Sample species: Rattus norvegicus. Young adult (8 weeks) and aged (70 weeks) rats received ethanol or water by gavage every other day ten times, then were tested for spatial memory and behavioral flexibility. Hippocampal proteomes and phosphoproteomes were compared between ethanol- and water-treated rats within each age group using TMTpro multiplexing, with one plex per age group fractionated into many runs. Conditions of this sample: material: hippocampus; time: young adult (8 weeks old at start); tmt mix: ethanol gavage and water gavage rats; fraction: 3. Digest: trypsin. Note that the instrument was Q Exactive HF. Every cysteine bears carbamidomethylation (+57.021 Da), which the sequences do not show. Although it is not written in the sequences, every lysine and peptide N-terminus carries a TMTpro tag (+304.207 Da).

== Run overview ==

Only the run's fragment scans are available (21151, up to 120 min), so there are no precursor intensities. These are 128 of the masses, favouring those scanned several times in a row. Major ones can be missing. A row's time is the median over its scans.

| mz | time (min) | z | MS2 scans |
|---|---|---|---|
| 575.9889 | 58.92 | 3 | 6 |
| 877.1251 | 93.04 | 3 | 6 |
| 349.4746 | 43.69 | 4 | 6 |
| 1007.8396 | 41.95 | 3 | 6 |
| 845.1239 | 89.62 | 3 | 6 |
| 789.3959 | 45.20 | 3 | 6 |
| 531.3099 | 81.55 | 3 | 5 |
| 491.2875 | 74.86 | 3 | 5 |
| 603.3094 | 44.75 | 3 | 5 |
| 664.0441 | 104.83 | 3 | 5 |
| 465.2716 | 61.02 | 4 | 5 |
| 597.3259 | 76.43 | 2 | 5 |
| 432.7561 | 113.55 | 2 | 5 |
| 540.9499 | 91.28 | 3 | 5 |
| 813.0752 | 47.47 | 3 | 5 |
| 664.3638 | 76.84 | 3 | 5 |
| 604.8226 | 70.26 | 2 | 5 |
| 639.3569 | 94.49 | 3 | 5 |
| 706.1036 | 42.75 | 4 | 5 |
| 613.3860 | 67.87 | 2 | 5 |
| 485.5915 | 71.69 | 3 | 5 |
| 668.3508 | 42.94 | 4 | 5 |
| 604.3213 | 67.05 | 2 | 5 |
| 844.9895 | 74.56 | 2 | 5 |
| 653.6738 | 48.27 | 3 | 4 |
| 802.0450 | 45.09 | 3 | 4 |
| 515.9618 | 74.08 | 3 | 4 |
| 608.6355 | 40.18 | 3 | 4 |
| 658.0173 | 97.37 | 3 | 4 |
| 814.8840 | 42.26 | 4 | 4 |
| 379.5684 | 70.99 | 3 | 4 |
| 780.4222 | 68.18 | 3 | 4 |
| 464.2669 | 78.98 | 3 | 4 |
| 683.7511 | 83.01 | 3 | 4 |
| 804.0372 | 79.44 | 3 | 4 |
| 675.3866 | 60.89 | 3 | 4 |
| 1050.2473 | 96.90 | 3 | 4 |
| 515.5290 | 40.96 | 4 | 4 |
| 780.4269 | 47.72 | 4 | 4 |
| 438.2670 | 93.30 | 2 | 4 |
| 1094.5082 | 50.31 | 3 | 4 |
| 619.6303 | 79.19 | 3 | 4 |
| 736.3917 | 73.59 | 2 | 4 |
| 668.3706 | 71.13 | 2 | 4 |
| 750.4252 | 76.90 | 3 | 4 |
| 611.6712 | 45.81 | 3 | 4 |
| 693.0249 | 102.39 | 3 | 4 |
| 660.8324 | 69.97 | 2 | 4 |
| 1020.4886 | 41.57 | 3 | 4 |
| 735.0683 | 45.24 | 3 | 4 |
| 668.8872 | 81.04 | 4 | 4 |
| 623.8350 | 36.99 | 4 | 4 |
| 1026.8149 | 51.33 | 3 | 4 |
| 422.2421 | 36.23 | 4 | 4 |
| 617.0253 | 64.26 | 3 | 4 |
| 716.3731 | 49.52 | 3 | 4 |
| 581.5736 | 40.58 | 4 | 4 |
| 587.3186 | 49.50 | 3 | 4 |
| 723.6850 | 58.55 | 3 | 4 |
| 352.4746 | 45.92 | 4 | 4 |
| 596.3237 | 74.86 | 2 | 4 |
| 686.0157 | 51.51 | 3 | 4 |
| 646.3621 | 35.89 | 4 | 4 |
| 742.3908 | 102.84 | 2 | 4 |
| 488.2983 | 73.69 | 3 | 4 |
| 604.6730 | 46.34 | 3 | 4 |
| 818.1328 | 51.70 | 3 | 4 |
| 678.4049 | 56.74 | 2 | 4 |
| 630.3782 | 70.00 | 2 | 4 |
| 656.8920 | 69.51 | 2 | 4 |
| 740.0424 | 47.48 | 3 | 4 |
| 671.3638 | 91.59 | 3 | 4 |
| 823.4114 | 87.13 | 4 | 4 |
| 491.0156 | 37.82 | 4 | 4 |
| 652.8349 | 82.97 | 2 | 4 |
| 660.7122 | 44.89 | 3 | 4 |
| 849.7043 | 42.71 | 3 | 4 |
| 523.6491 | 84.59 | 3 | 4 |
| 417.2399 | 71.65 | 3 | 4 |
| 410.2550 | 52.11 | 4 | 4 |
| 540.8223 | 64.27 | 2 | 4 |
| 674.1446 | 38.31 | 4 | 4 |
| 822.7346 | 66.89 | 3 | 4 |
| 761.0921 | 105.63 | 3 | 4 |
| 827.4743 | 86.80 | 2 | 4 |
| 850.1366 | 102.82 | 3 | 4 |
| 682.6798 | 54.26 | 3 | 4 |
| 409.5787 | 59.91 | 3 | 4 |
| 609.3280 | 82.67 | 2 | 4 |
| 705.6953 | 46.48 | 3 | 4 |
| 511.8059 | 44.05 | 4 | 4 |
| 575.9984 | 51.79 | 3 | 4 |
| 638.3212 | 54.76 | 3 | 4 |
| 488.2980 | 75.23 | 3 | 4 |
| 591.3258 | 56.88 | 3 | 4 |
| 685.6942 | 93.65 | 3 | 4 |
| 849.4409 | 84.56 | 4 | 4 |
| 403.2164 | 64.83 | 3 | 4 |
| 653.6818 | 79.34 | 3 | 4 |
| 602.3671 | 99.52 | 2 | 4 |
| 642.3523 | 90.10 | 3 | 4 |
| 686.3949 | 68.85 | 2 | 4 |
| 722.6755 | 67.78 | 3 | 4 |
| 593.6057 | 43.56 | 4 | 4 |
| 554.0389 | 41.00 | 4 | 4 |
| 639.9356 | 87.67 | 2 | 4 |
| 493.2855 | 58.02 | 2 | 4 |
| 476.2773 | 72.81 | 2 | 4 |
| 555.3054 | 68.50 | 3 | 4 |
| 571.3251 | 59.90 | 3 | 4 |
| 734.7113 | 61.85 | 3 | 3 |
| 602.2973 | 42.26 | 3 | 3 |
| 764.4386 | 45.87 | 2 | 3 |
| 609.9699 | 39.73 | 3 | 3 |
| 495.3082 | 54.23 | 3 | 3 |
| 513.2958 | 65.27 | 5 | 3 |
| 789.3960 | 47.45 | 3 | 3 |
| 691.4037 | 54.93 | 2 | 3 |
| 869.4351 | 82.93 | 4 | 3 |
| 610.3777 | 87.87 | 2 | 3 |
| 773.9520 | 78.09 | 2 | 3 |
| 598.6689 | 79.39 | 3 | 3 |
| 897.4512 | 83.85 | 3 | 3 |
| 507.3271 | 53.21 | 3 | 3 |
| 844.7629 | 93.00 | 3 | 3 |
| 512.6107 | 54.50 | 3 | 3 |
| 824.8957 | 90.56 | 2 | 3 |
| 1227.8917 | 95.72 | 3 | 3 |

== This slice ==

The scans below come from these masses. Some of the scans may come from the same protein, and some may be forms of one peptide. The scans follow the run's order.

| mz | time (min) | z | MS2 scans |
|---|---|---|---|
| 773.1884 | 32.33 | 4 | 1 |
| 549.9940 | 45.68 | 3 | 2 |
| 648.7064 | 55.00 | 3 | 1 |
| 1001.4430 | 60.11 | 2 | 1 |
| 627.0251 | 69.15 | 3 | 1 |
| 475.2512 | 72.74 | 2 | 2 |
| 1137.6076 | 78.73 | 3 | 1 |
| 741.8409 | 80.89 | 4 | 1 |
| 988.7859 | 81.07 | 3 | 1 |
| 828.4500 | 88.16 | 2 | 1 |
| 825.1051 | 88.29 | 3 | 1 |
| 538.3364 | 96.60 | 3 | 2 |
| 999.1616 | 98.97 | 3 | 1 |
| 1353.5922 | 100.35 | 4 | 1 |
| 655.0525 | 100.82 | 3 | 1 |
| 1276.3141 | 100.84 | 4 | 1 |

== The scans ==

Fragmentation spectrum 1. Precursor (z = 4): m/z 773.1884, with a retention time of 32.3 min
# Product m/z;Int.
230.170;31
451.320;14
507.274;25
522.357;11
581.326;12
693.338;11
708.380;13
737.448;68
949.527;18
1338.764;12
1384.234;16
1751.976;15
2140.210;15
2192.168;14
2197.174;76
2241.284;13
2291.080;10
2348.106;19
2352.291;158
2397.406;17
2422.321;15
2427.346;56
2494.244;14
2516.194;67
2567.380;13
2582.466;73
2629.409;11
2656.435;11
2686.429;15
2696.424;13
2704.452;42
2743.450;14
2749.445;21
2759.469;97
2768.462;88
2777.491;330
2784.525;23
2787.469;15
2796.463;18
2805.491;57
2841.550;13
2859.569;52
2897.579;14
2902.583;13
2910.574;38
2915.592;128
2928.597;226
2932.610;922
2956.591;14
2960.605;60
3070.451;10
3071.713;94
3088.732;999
Peptide: SDGEGKRPGESKPDSQAK
Posterior probability: 0.90
Protein: Transcription elongation factor A like 5 (Tceal5, M0RDJ7)
Fragment annotation:
  451.32 y1
  507.27 b2
  522.36 y2
  693.34 b4
  737.45 y4
  949.53 y6
  1338.76 b7
  1751.98 y11
  2397.41 y14
  2422.32 b15-H2O

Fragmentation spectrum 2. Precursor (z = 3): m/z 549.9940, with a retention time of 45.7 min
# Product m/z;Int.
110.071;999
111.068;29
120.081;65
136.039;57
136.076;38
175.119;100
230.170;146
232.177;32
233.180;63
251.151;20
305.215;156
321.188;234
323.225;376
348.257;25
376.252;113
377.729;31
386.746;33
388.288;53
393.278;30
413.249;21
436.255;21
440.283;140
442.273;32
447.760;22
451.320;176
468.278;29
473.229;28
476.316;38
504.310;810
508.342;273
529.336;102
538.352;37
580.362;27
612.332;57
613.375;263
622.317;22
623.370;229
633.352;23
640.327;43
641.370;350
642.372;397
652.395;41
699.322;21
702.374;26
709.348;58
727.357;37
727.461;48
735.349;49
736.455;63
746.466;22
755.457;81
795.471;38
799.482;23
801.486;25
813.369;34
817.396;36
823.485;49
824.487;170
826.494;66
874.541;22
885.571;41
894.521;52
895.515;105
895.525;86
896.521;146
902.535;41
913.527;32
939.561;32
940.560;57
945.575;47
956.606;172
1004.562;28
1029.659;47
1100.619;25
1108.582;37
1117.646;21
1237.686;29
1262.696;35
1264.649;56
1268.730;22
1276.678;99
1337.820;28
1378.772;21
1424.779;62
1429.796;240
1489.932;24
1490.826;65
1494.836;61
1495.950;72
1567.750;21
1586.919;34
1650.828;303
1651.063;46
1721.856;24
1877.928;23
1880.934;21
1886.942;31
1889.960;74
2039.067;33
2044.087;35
Peptide: AQHIASIDGK
Posterior probability: 0.99
Protein: Mitochondrial carrier 2 (Mtch2, A0A8I6AK45)
Fragment annotation:
  110.07 imm(H)
  251.15 HI internal
  305.22 cleaved tag
  321.19 b3 2+
  348.26 a1
  376.25 b1
  377.73 b4 2+
  413.25 b5 2+
  447.76 y6 2+
  451.32 y1
  476.32 a2
  504.31 b2
  508.34 y2
  613.38 a3
  623.37 y3
  641.37 b3
  736.46 y4
  823.49 y5
  824.49 prec 2+
  894.52 y6

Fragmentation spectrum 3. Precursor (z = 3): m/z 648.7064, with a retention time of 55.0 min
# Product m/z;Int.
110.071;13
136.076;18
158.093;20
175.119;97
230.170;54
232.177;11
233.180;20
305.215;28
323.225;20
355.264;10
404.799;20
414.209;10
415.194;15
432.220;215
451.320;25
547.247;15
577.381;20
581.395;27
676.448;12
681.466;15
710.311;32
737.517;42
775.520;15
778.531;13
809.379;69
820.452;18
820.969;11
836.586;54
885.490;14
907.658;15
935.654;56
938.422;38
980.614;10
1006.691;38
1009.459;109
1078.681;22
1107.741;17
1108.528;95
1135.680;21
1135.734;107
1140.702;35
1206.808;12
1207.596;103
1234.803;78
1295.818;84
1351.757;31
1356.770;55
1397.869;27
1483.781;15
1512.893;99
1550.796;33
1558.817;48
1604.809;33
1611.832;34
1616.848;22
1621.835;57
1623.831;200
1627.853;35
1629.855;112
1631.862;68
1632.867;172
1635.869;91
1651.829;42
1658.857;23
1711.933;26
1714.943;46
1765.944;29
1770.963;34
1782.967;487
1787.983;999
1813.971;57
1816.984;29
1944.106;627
Peptide: KVVAEVYDQER
Posterior probability: 0.99
Protein: Poly(U)-binding-splicing factor PUF60 (Puf60, Q9WV25)
Fragment annotation:
  136.08 imm(Y)
  158.09 y1-NH3
  175.12 y1
  305.22 cleaved tag
  414.21 y3-H2O
  415.19 y3-NH3
  432.22 y3
  547.25 y4
  710.31 y5
  737.52 b1
  809.38 y6
  836.59 b2
  907.66 a3
  935.65 b3
  938.42 y7
  1006.69 b4
  1009.46 y8
  1107.74 a5
  1108.53 y9
  1135.73 b5
  1206.81 a6
  1207.60 y10
  1234.80 b6
  1397.87 b7
  1512.89 b8
  1944.11 prec

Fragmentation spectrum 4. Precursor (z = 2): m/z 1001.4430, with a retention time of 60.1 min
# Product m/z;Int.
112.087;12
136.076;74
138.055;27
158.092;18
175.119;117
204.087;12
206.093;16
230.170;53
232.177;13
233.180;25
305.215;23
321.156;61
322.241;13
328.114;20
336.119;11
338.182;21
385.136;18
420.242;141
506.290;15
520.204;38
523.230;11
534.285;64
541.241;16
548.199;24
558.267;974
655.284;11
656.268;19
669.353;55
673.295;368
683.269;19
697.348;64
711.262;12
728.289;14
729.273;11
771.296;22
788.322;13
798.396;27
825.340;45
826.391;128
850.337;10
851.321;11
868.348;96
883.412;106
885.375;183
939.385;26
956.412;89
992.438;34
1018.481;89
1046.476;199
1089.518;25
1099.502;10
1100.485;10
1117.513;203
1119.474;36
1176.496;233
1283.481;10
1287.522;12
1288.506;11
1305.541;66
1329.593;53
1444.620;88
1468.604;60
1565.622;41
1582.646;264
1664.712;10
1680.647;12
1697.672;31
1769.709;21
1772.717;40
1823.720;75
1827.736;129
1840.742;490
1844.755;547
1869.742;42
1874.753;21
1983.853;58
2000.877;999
Peptide: DNYEGYAPN[Deamidated]DGYYR
Posterior probability: 0.99
Protein: Synaptic vesicle glycoprotein 2B (Sv2b, Q63564)
Fragment annotation:
  112.09 imm(R-NH3)
  136.08 imm(Y)
  158.09 y1-NH3
  175.12 y1
  305.22 cleaved tag
  321.16 y2-NH3
  328.11 PN[Deamidated]D internal
  336.12 DGY internal
  338.18 y2
  385.14 PN[Deamidated]DG internal
  420.24 b1
  506.29 a2
  534.29 b2
  541.24 y4-NH3
  548.20 PN[Deamidated]DGY internal
  558.27 y4
  655.28 y5-H2O
  656.27 y5-NH3
  669.35 a3
  673.30 y5
  697.35 b3
  711.26 PN[Deamidated]DGYY internal
  771.30 y6-NH3
  788.32 y6
  798.40 a4
  826.39 b4
  868.35 y7-NH3
  883.41 b5
  885.38 y7
  939.39 y8-NH3
  956.41 y8
  992.44 prec-H2O 2+
  1018.48 a6
  1046.48 b6
  1089.52 a7
  1099.50 b7-H2O
  1100.49 b7-NH3
  1117.51 b7
  1119.47 y9
  1176.50 y10
  1287.52 y11-H2O
  1288.51 y11-NH3
  1305.54 y11
  1329.59 b9
  1444.62 b10
  1468.60 y12
  1565.62 y13-NH3
  1582.65 y13
  1664.71 b12

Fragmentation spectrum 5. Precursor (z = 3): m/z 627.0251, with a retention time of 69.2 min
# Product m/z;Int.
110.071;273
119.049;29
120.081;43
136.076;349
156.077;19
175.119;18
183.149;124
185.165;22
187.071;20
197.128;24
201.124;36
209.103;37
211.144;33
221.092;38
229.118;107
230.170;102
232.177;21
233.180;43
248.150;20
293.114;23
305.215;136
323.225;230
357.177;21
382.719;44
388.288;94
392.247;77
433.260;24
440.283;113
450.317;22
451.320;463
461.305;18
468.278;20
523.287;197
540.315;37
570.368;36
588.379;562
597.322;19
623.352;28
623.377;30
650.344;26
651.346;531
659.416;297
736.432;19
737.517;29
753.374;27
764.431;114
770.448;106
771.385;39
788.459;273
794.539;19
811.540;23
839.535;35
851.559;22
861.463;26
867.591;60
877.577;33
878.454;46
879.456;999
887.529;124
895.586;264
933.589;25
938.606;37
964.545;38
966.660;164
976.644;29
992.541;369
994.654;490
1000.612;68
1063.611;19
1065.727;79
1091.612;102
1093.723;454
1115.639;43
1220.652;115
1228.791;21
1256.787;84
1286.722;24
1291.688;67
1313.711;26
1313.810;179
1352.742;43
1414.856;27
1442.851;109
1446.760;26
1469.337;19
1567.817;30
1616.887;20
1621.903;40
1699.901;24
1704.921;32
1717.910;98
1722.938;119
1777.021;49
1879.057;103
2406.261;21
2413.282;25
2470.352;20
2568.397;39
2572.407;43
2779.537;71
Peptide: SMQIDLVEAHK
Posterior probability: 0.99
Protein: Rho GTPase-activating protein 35 (Arhgap35, P81128)
Fragment annotation:
  110.07 imm(H)
  201.12 ID-CO internal
  209.10 AH internal
  229.12 ID internal
  305.22 cleaved tag
  357.18 QID internal
  392.25 b1
  451.32 y1
  523.29 b2
  570.37 y2-H2O
  588.38 y2
  623.35 a3
  651.35 b3
  659.42 y3
  736.43 a4
  764.43 b4
  770.45 y4-H2O
  788.46 y4
  879.46 b5
  887.53 y5
  964.55 a6
  992.54 b6
  1000.61 y6
  1063.61 a7
  1091.61 b7
  1115.64 y7
  1220.65 b8
  1291.69 b9
  1879.06 prec

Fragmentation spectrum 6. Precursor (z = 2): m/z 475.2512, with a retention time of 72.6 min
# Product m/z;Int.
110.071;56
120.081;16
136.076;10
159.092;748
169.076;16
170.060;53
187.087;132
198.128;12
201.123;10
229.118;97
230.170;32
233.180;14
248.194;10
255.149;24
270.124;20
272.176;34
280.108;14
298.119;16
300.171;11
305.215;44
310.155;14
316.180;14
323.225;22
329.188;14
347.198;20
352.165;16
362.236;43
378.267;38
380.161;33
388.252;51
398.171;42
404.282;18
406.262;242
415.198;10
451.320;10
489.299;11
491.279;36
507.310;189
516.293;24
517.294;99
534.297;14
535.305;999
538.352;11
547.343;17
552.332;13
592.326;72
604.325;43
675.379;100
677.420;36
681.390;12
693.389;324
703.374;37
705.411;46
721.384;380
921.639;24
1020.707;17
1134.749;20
Peptide: none found

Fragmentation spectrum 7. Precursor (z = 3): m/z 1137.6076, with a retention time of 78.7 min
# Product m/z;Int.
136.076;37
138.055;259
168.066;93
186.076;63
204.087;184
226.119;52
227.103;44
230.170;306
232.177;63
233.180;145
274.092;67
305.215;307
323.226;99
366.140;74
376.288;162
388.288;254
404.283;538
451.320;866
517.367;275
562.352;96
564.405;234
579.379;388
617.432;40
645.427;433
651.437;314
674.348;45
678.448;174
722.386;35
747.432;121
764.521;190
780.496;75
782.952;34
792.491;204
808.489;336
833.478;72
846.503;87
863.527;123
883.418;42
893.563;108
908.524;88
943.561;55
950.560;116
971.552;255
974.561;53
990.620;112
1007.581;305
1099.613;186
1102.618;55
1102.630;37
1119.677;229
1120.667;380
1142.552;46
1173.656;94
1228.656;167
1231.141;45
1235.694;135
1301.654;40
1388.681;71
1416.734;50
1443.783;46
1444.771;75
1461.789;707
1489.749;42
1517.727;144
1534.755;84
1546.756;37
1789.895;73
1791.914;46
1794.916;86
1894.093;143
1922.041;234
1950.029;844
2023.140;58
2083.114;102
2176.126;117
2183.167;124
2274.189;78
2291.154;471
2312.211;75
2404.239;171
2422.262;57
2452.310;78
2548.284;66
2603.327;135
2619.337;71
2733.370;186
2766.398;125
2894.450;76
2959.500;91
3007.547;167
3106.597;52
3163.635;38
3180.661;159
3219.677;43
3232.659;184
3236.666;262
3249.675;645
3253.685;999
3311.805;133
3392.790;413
Peptide: VLQYYQECEKPEDLGSANVQK
Posterior probability: 0.99
Protein: Mitochondrial carrier 2 (Mtch2, A0A8I6AK45)
Fragment annotation:
  136.08 imm(Y)
  227.10 PE internal
  305.22 cleaved tag
  376.29 a1
  404.28 b1
  451.32 y1
  517.37 b2
  562.35 y2-NH3
  579.38 y2
  617.43 a3
  645.43 b3
  678.45 y3
  722.39 y11-H2O 2+
  780.50 a4
  792.49 y4
  808.49 b4
  846.50 y5-NH3
  863.53 y5
  943.56 a5
  950.56 y6
  971.55 b5
  1007.58 y7
  1099.61 b6
  1120.67 y8
  1228.66 b7
  1231.14 b15 2+
  1235.69 y9
  1301.65 b17-NH3 2+
  1388.68 b8
  1416.73 b19 2+
  1443.78 y11-H2O
  1444.77 y11-NH3
  1461.79 y11
  1517.73 b9
  1894.09 y12
  1922.04 a10
  1950.03 b10
  2023.14 y13
  2176.13 b12
  2183.17 y14
  2291.15 b13
  2312.21 y15
  2404.24 b14
  2422.26 y16-H2O
  2548.28 b16
  2603.33 y17
  2619.34 b17
  2733.37 b18
  2766.40 y18
  2894.45 y19
  3007.55 y20

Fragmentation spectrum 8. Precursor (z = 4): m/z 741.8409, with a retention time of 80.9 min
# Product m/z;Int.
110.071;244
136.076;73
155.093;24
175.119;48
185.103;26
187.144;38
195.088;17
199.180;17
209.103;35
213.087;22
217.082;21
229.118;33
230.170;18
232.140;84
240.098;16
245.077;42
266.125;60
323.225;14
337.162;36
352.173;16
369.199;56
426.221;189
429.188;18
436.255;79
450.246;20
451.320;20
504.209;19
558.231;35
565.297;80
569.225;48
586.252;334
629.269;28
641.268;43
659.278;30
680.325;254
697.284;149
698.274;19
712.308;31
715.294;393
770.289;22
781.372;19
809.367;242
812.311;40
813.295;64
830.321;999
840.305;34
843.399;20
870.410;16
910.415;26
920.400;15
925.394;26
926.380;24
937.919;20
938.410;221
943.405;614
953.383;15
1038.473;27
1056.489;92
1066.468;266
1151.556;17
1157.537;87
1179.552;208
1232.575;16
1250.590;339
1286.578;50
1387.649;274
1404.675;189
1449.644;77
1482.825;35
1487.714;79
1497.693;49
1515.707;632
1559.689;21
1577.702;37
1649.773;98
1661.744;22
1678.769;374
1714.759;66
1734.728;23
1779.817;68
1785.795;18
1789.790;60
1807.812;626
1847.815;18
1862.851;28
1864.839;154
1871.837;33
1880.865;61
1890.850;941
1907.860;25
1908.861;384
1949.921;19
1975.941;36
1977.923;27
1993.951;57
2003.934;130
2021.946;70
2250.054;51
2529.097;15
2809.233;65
Peptide: MEDEEQLAHQYETIIDECGHGR
Posterior probability: 0.99
Protein: Synaptic vesicle glycoprotein 2B (Sv2b, Q63564)
Fragment annotation:
  110.07 imm(H)
  136.08 imm(Y)
  175.12 y1
  185.10 y3 2+
  195.09 GH internal
  209.10 AH internal
  217.08 ED-CO internal
  229.12 ID internal
  232.14 y2
  245.08 ED internal
  266.13 HQ internal
  337.16 AHQ internal
  352.17 y3-NH3
  369.20 y3
  426.22 y4
  429.19 HQY internal
  436.26 b1
  450.25 QLAH internal
  558.23 HQYE internal
  565.30 b2
  569.23 y5-NH3
  586.25 y5
  680.33 b3
  697.28 y6-H2O
  698.27 y6-NH3
  715.29 y6
  781.37 a4
  809.37 b4
  812.31 y7-H2O
  813.30 y7-NH3
  830.32 y7
  910.42 a5
  920.40 b5-H2O
  925.39 y8-H2O
  926.38 y8-NH3
  938.41 b5
  943.41 y8
  1038.47 y9-H2O
  1056.49 y9
  1066.47 b6
  1151.56 a7
  1157.54 y10
  1179.55 b7
  1232.58 b8-H2O
  1250.59 b8
  1286.58 y11
  1387.65 b9
  1449.64 y12
  1487.71 a10
  1497.69 b10-H2O
  1515.71 b10
  1559.69 y13-H2O
  1577.70 y13
  1661.74 b11-NH3
  1678.77 b11
  1714.76 y14
  1779.82 a12
  1785.80 y15
  1789.79 b12-H2O
  1807.81 b12
  1880.87 y16-H2O
  1890.85 b13-H2O
  1908.86 b13
  1993.95 a14
  2003.93 b14-H2O
  2021.95 b14
  2250.05 b16
  2529.10 y21

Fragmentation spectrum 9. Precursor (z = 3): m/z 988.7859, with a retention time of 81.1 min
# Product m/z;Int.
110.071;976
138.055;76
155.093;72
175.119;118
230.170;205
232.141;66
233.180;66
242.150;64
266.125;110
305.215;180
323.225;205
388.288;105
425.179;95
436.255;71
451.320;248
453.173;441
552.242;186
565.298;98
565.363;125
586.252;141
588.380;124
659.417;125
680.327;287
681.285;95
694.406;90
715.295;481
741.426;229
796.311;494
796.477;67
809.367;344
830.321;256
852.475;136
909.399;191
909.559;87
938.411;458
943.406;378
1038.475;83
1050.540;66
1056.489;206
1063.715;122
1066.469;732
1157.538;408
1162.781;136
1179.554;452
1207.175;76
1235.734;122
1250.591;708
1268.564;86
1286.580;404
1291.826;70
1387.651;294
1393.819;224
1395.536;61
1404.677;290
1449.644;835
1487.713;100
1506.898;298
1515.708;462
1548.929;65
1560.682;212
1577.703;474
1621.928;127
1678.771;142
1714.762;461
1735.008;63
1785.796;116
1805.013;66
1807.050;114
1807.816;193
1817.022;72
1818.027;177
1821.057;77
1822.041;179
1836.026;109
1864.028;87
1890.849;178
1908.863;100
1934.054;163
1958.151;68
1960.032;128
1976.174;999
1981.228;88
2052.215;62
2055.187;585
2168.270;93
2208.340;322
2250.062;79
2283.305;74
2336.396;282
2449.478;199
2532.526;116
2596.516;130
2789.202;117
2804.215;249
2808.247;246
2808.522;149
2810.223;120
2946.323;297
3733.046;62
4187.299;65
Same neutral mass as scan 8, at another charge and at about the same time. Shared peaks include that scan's y8, y9, y10, y11, y12, y13, y14 and y15.
Peptide: MEDEEQLAHQYETIIDECGHGR
Posterior probability: 0.99
Protein: Synaptic vesicle glycoprotein 2B (Sv2b, Q63564)
Fragment annotation:
  110.07 imm(H)
  175.12 y1
  232.14 y2
  242.15 QL internal
  266.13 HQ internal
  305.22 cleaved tag
  436.26 b1
  565.30 b2
  586.25 y5
  680.33 b3
  715.30 y6
  809.37 b4
  830.32 y7
  938.41 b5
  943.41 y8
  1038.48 y9-H2O
  1056.49 y9
  1066.47 b6
  1157.54 y10
  1179.55 b7
  1250.59 b8
  1268.56 y11-H2O
  1286.58 y11
  1387.65 b9
  1449.64 y12
  1487.71 a10
  1515.71 b10
  1560.68 y13-NH3
  1577.70 y13
  1678.77 b11
  1714.76 y14
  1785.80 y15
  1807.82 b12
  1890.85 b13-H2O
  1908.86 b13
  2250.06 b16

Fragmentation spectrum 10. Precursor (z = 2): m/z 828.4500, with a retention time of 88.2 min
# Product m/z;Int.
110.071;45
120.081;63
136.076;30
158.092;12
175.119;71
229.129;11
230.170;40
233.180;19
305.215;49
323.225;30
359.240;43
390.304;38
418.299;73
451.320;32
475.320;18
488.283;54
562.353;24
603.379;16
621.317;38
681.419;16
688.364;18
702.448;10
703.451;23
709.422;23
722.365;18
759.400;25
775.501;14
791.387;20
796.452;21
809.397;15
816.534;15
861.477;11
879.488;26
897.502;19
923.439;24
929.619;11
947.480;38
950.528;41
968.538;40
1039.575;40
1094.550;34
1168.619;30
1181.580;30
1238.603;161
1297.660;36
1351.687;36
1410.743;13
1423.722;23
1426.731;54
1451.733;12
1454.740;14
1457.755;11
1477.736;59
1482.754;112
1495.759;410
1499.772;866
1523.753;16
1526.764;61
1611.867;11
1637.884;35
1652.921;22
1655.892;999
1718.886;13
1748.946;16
Peptide: LGSFSTAAEELAR
Posterior probability: 0.99
Protein: Disabled homolog 2-interacting protein (Dab2ip, Q6P730)
Fragment annotation:
  120.08 imm(F)
  158.09 y1-NH3
  175.12 y1
  229.13 y2-NH3
  305.22 cleaved tag
  359.24 y3
  390.30 a1
  418.30 b1
  475.32 b2
  488.28 y4
  562.35 b3
  688.36 y6
  709.42 b4
  759.40 y7
  796.45 b5
  879.49 b6-H2O
  897.50 b6
  947.48 y9
  950.53 b7-H2O
  968.54 b7
  1039.58 b8
  1094.55 y10
  1168.62 b9
  1181.58 y11
  1238.60 y12
  1297.66 b10
  1410.74 b11
  1655.89 prec

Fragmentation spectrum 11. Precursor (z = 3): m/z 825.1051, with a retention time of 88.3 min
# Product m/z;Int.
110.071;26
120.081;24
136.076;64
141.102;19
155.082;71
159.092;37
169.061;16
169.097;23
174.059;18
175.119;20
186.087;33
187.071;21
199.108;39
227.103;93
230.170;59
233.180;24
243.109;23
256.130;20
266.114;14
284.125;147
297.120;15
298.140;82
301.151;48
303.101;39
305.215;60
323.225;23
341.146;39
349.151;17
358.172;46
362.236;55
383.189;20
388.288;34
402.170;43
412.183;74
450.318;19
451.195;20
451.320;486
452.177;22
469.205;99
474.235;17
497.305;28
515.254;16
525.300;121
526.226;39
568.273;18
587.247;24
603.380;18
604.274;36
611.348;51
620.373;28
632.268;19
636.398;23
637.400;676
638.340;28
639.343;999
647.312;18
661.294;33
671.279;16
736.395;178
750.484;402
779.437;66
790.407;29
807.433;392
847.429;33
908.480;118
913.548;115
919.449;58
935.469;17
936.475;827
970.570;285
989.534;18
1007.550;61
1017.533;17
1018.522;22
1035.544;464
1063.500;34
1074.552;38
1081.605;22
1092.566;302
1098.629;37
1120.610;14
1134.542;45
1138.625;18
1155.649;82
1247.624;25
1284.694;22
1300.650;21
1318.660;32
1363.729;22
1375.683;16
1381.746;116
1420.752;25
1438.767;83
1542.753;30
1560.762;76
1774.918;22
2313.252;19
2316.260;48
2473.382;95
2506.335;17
Peptide: GYNPAEVGPEGQGYLWK
Posterior probability: 0.99
Protein: Translation initiation factor eIF2B subunit epsilon (Eif2b5, Q64350)
Fragment annotation:
  136.08 imm(Y)
  141.10 PA-CO internal
  155.08 GP internal
  159.09 imm(W)
  169.06 EG-H2O internal
  169.10 PA internal
  186.09 GQ internal
  187.07 EG internal
  199.11 PE-CO internal
  227.10 PE internal
  243.11 GQG internal
  266.11 GPE-H2O internal
  284.13 GPE internal
  298.14 PAE internal
  305.22 cleaved tag
  341.15 GPEG internal
  349.15 QGY internal
  362.24 b1
  412.18 NPAE internal
  451.32 y1
  469.21 PEGQG internal
  497.31 a2
  525.30 b2
  611.35 a3
  620.37 y2-NH3
  632.27 PEGQGY internal
  637.40 y2
  639.34 b3
  736.40 b4
  750.48 y3
  779.44 a5
  790.41 b5-NH3
  807.43 b5
  908.48 a6
  913.55 y4
  919.45 b6-NH3
  936.48 b6
  970.57 y5
  1007.55 a7
  1017.53 b7-H2O
  1018.52 b7-NH3
  1035.54 b7
  1074.55 b8-H2O
  1081.61 y6-NH3
  1092.57 b8
  1098.63 y6
  1138.63 y7-NH3
  1155.65 y7
  1284.69 y8
  1300.65 b10-H2O
  1318.66 b10
  1363.73 y9-H2O
  1375.68 b11
  1381.75 y9
  1420.75 y10-H2O
  1438.77 y10
  1542.75 b13-H2O
  1560.76 b13

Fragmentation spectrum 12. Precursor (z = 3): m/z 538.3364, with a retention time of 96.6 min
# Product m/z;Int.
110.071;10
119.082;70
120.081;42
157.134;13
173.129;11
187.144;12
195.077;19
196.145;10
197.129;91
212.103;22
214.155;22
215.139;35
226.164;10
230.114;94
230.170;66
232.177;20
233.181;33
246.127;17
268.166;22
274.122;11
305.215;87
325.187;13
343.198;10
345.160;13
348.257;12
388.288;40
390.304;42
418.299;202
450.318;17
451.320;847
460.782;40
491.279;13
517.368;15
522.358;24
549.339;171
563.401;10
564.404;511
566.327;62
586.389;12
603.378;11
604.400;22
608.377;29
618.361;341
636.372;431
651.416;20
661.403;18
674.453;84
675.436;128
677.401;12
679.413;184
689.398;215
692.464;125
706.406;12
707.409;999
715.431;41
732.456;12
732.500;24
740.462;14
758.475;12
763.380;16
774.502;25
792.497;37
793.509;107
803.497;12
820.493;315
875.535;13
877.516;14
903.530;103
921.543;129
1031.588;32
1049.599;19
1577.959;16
Peptide: LMSALTQLK
Posterior probability: 0.99
Protein: Disabled homolog 2-interacting protein (Dab2ip, Q6P730)
Fragment annotation:
  187.14 LT-CO internal
  197.13 LT-H2O internal
  212.10 TQ-H2O internal
  215.14 LT internal
  226.16 y1 2+
  230.11 TQ internal
  305.22 cleaved tag
  325.19 LTQ-H2O internal
  343.20 LTQ internal
  390.30 a1
  418.30 b1
  451.32 y1
  549.34 b2
  564.40 y2
  608.38 a3
  618.36 b3-H2O
  636.37 b3
  674.45 y3-H2O
  675.44 y3-NH3
  679.41 a4
  689.40 b4-H2O
  692.46 y3
  707.41 b4
  792.50 a5
  793.51 y4
  820.49 b5
  903.53 b6-H2O
  921.54 b6
  1031.59 b7-H2O
  1049.60 b7

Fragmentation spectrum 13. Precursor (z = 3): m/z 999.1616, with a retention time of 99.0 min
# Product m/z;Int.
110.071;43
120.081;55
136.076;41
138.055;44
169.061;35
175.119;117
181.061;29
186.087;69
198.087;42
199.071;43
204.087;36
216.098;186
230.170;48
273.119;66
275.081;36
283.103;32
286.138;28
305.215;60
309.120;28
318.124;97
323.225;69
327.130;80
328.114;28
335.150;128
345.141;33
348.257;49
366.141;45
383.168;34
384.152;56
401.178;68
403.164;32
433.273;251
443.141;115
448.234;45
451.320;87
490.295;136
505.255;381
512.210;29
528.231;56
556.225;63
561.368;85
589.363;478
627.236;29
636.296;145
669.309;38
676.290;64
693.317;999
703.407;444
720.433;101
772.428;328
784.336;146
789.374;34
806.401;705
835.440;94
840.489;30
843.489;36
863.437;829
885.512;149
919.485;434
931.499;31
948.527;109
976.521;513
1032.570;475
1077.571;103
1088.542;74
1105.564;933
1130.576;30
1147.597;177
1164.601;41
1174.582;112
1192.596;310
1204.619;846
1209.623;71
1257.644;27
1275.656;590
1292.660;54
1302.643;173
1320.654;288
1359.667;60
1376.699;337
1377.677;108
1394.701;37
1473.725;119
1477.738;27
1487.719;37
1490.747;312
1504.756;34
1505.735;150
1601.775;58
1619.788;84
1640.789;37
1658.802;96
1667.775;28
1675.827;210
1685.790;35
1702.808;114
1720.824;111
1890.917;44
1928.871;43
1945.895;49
Peptide: QGVNCLESQGQNTAGDLLLGMGICR
Posterior probability: 0.99
Protein: Polypeptide N-acetylgalactosaminyltransferase (Galnt16, F1LQN1)
Fragment annotation:
  175.12 y1
  186.09 QG internal
  198.09 SQ-H2O internal
  216.10 SQ internal
  273.12 SQG internal
  275.08 NC internal
  286.14 GDL internal
  305.22 cleaved tag
  318.12 y2-NH3
  327.13 ESQ-H2O internal
  335.15 y2
  345.14 ESQ internal
  401.18 SQGQ internal
  403.16 CLE internal
  433.27 b1
  448.23 y3
  490.30 b2
  505.26 y4
  561.37 a3
  589.36 b3
  636.30 y5
  676.29 y6-NH3
  693.32 y6
  703.41 b4
  789.37 y7-NH3
  806.40 y7
  835.44 a5
  863.44 b5
  919.49 y8
  948.53 a6
  976.52 b6
  1032.57 y9
  1077.57 a7
  1088.54 b7-NH3
  1105.56 b7
  1130.58 y10-NH3
  1147.60 y10
  1164.60 a8
  1174.58 b8-H2O
  1192.60 b8
  1204.62 y11
  1257.64 y12-H2O
  1275.66 y12
  1292.66 a9
  1302.64 b9-H2O
  1320.65 b9
  1359.67 b10-H2O
  1376.70 y13
  1377.68 b10
  1473.73 y14-NH3
  1477.74 a11
  1487.72 b11-H2O
  1490.75 y14
  1505.74 b11
  1601.78 b12-H2O
  1619.79 b12
  1658.80 y16-NH3
  1675.83 y16
  1702.81 b13-H2O
  1720.82 b13
  1890.92 y18
  1945.90 b16-H2O

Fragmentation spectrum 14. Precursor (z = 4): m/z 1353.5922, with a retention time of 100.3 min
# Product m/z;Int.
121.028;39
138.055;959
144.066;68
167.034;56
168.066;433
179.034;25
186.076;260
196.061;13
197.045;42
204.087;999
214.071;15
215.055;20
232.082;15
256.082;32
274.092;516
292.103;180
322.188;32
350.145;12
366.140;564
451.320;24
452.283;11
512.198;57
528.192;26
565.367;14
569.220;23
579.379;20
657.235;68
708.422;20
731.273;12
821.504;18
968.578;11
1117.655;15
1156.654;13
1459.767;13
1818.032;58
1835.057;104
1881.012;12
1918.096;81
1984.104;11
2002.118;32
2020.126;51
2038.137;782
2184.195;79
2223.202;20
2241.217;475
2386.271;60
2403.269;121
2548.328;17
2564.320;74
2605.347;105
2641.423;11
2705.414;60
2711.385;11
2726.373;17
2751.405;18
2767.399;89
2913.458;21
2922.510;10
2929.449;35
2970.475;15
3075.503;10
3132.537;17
Peptide: FIN[Glycan:HexNAc7Hex7Fuc1NeuAc3]STFLEQK isolated at M+1
Posterior probability: 0.90
Protein: Synaptic vesicle glycoprotein 2B (Sv2b, Q63564)
Fragment annotation:
  138.06 HexNAc fragment
  144.07 HexNAc fragment
  168.07 HexNAc-2H2O
  186.08 HexNAc-H2O
  204.09 HexNAc
  274.09 NeuAc-H2O
  292.10 NeuAc
  366.14 HexHexNAc
  451.32 y1
  452.28 b1
  512.20 HexHexNAcFuc
  528.19 Hex2HexNAc
  565.37 b2
  579.38 y2
  657.24 HexHexNAcNeuAc
  708.42 y3
  821.50 y4
  968.58 y5
  1156.65 y7
  1835.06 Y0
  2038.14 Y1
  2184.20 Y1+Fuc
  2241.22 Y2
  2403.27 Y3

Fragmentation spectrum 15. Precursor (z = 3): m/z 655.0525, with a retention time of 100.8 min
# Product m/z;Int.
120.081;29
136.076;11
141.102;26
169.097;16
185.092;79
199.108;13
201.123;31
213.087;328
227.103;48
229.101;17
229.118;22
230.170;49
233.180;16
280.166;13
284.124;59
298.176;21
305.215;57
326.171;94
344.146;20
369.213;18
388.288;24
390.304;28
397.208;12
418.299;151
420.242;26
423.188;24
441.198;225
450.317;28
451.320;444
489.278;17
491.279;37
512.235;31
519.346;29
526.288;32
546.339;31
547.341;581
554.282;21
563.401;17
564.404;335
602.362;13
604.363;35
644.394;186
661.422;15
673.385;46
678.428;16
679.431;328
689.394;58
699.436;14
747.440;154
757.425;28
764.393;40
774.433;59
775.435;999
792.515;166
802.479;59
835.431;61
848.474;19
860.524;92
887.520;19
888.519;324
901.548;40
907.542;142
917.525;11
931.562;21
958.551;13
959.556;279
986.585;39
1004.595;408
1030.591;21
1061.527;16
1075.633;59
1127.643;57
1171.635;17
Peptide: LEPMIAPDLDLK
Posterior probability: 0.99
Protein: SEC23-interacting protein (Sec23ip, A6IA18)
Fragment annotation:
  141.10 AP-CO internal
  169.10 AP internal
  185.09 PD-CO internal
  199.11 EP-CO internal
  201.12 DL-CO internal
  213.09 PD internal
  227.10 EP internal
  229.10 PM internal
  229.12 DL internal
  284.12 APD internal
  305.22 cleaved tag
  326.17 PDL internal
  344.15 DLD internal
  390.30 a1
  397.21 IAPD internal
  418.30 b1
  441.20 PDLD internal
  451.32 y1
  519.35 a2
  547.34 b2
  554.28 PDLDL internal
  564.40 y2
  644.39 b3
  661.42 y3-H2O
  679.43 y3
  747.44 a4
  757.43 b4-H2O
  775.44 b4
  792.52 y4
  860.52 a5
  888.52 b5
  907.54 y5
  931.56 a6
  959.56 b6
  986.59 y6-H2O
  1004.60 y6
  1075.63 y7
  1171.64 b8

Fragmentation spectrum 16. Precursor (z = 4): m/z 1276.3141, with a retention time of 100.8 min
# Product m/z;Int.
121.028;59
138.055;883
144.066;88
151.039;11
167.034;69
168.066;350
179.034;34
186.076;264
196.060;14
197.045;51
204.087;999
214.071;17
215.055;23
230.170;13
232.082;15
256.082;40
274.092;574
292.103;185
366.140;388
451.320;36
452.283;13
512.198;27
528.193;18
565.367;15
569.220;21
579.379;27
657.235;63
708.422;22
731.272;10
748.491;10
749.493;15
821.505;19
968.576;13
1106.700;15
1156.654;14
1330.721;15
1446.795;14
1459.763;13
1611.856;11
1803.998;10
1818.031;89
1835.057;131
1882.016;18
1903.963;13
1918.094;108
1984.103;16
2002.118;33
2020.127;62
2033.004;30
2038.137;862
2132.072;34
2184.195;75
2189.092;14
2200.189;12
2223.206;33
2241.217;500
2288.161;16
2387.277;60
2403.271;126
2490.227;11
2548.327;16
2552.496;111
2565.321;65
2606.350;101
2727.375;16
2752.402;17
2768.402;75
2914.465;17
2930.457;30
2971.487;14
Peptide: FINSTFLEQK, glycosylated (about 3267 Da of glycan, composition uncertain)
Posterior probability: 0.90
Protein: Synaptic vesicle glycoprotein 2B (Sv2b, Q63564)
Fragment annotation:
  138.06 HexNAc fragment
  144.07 HexNAc fragment
  168.07 HexNAc-2H2O
  186.08 HexNAc-H2O
  204.09 HexNAc
  274.09 NeuAc-H2O
  292.10 NeuAc
  366.14 HexHexNAc
  451.32 y1
  452.28 b1
  528.19 Hex2HexNAc
  565.37 b2
  579.38 y2
  657.24 HexHexNAcNeuAc
  708.42 y3
  821.51 y4
  968.58 y5
  1156.65 y7
  1835.06 Y0
  2038.14 Y1
  2241.22 Y2
  2403.27 Y3
  2565.32 Y4
  2727.38 Y5

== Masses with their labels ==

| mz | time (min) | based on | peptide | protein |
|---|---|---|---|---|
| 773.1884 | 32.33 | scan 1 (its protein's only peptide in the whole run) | SDGEGKRPGESKPDSQAK | Tceal5 (rests on one peptide) |
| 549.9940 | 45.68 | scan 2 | AQHIASIDGK | Mtch2 |
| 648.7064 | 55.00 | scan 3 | KVVAEVYDQER | Puf60 |
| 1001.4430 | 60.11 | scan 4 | DNYEGYAPN[Deamidated]DGYYR | Sv2b |
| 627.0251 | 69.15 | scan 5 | SMQIDLVEAHK | Arhgap35 |
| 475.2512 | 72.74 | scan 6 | unlabelled | - |
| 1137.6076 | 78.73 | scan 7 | VLQYYQECEKPEDLGSANVQK | Mtch2 |
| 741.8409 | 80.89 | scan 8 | MEDEEQLAHQYETIIDECGHGR | Sv2b |
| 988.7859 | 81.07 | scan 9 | MEDEEQLAHQYETIIDECGHGR | Sv2b |
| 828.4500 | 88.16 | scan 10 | LGSFSTAAEELAR | Dab2ip |
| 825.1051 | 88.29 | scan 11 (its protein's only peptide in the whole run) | GYNPAEVGPEGQGYLWK | Eif2b5 (rests on one peptide) |
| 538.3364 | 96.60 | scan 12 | LMSALTQLK | Dab2ip |
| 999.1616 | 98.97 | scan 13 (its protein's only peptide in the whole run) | QGVNCLESQGQNTAGDLLLGMGICR | Galnt16 (rests on one peptide) |
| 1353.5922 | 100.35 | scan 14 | FIN[Glycan:HexNAc7Hex7Fuc1NeuAc3]STFLEQK isolated at M+1 | Sv2b |
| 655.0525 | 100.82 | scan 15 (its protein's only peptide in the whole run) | LEPMIAPDLDLK | Sec23ip (rests on one peptide) |
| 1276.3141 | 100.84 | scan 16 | FINSTFLEQK with an N-glycan of about 3267 Da, composition not settled | Sv2b |

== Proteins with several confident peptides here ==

- Scans 2 and 7: 2 peptides of Mitochondrial carrier 2 (Mtch2, A0A8I6AK45). These scans cover residues 176-185 and 209-229 of its 421 residues.
- Scans 4, 8, 9, 14 and 16: 3 peptides of Synaptic vesicle glycoprotein 2B (Sv2b, Q63564). These scans cover residues 8-21, 85-106 and 514-523 of its 683 residues.
- Scans 10 and 12: 2 peptides of Disabled homolog 2-interacting protein (Dab2ip, Q6P730). These scans cover residues 679-691 and 955-963 of its 996 residues.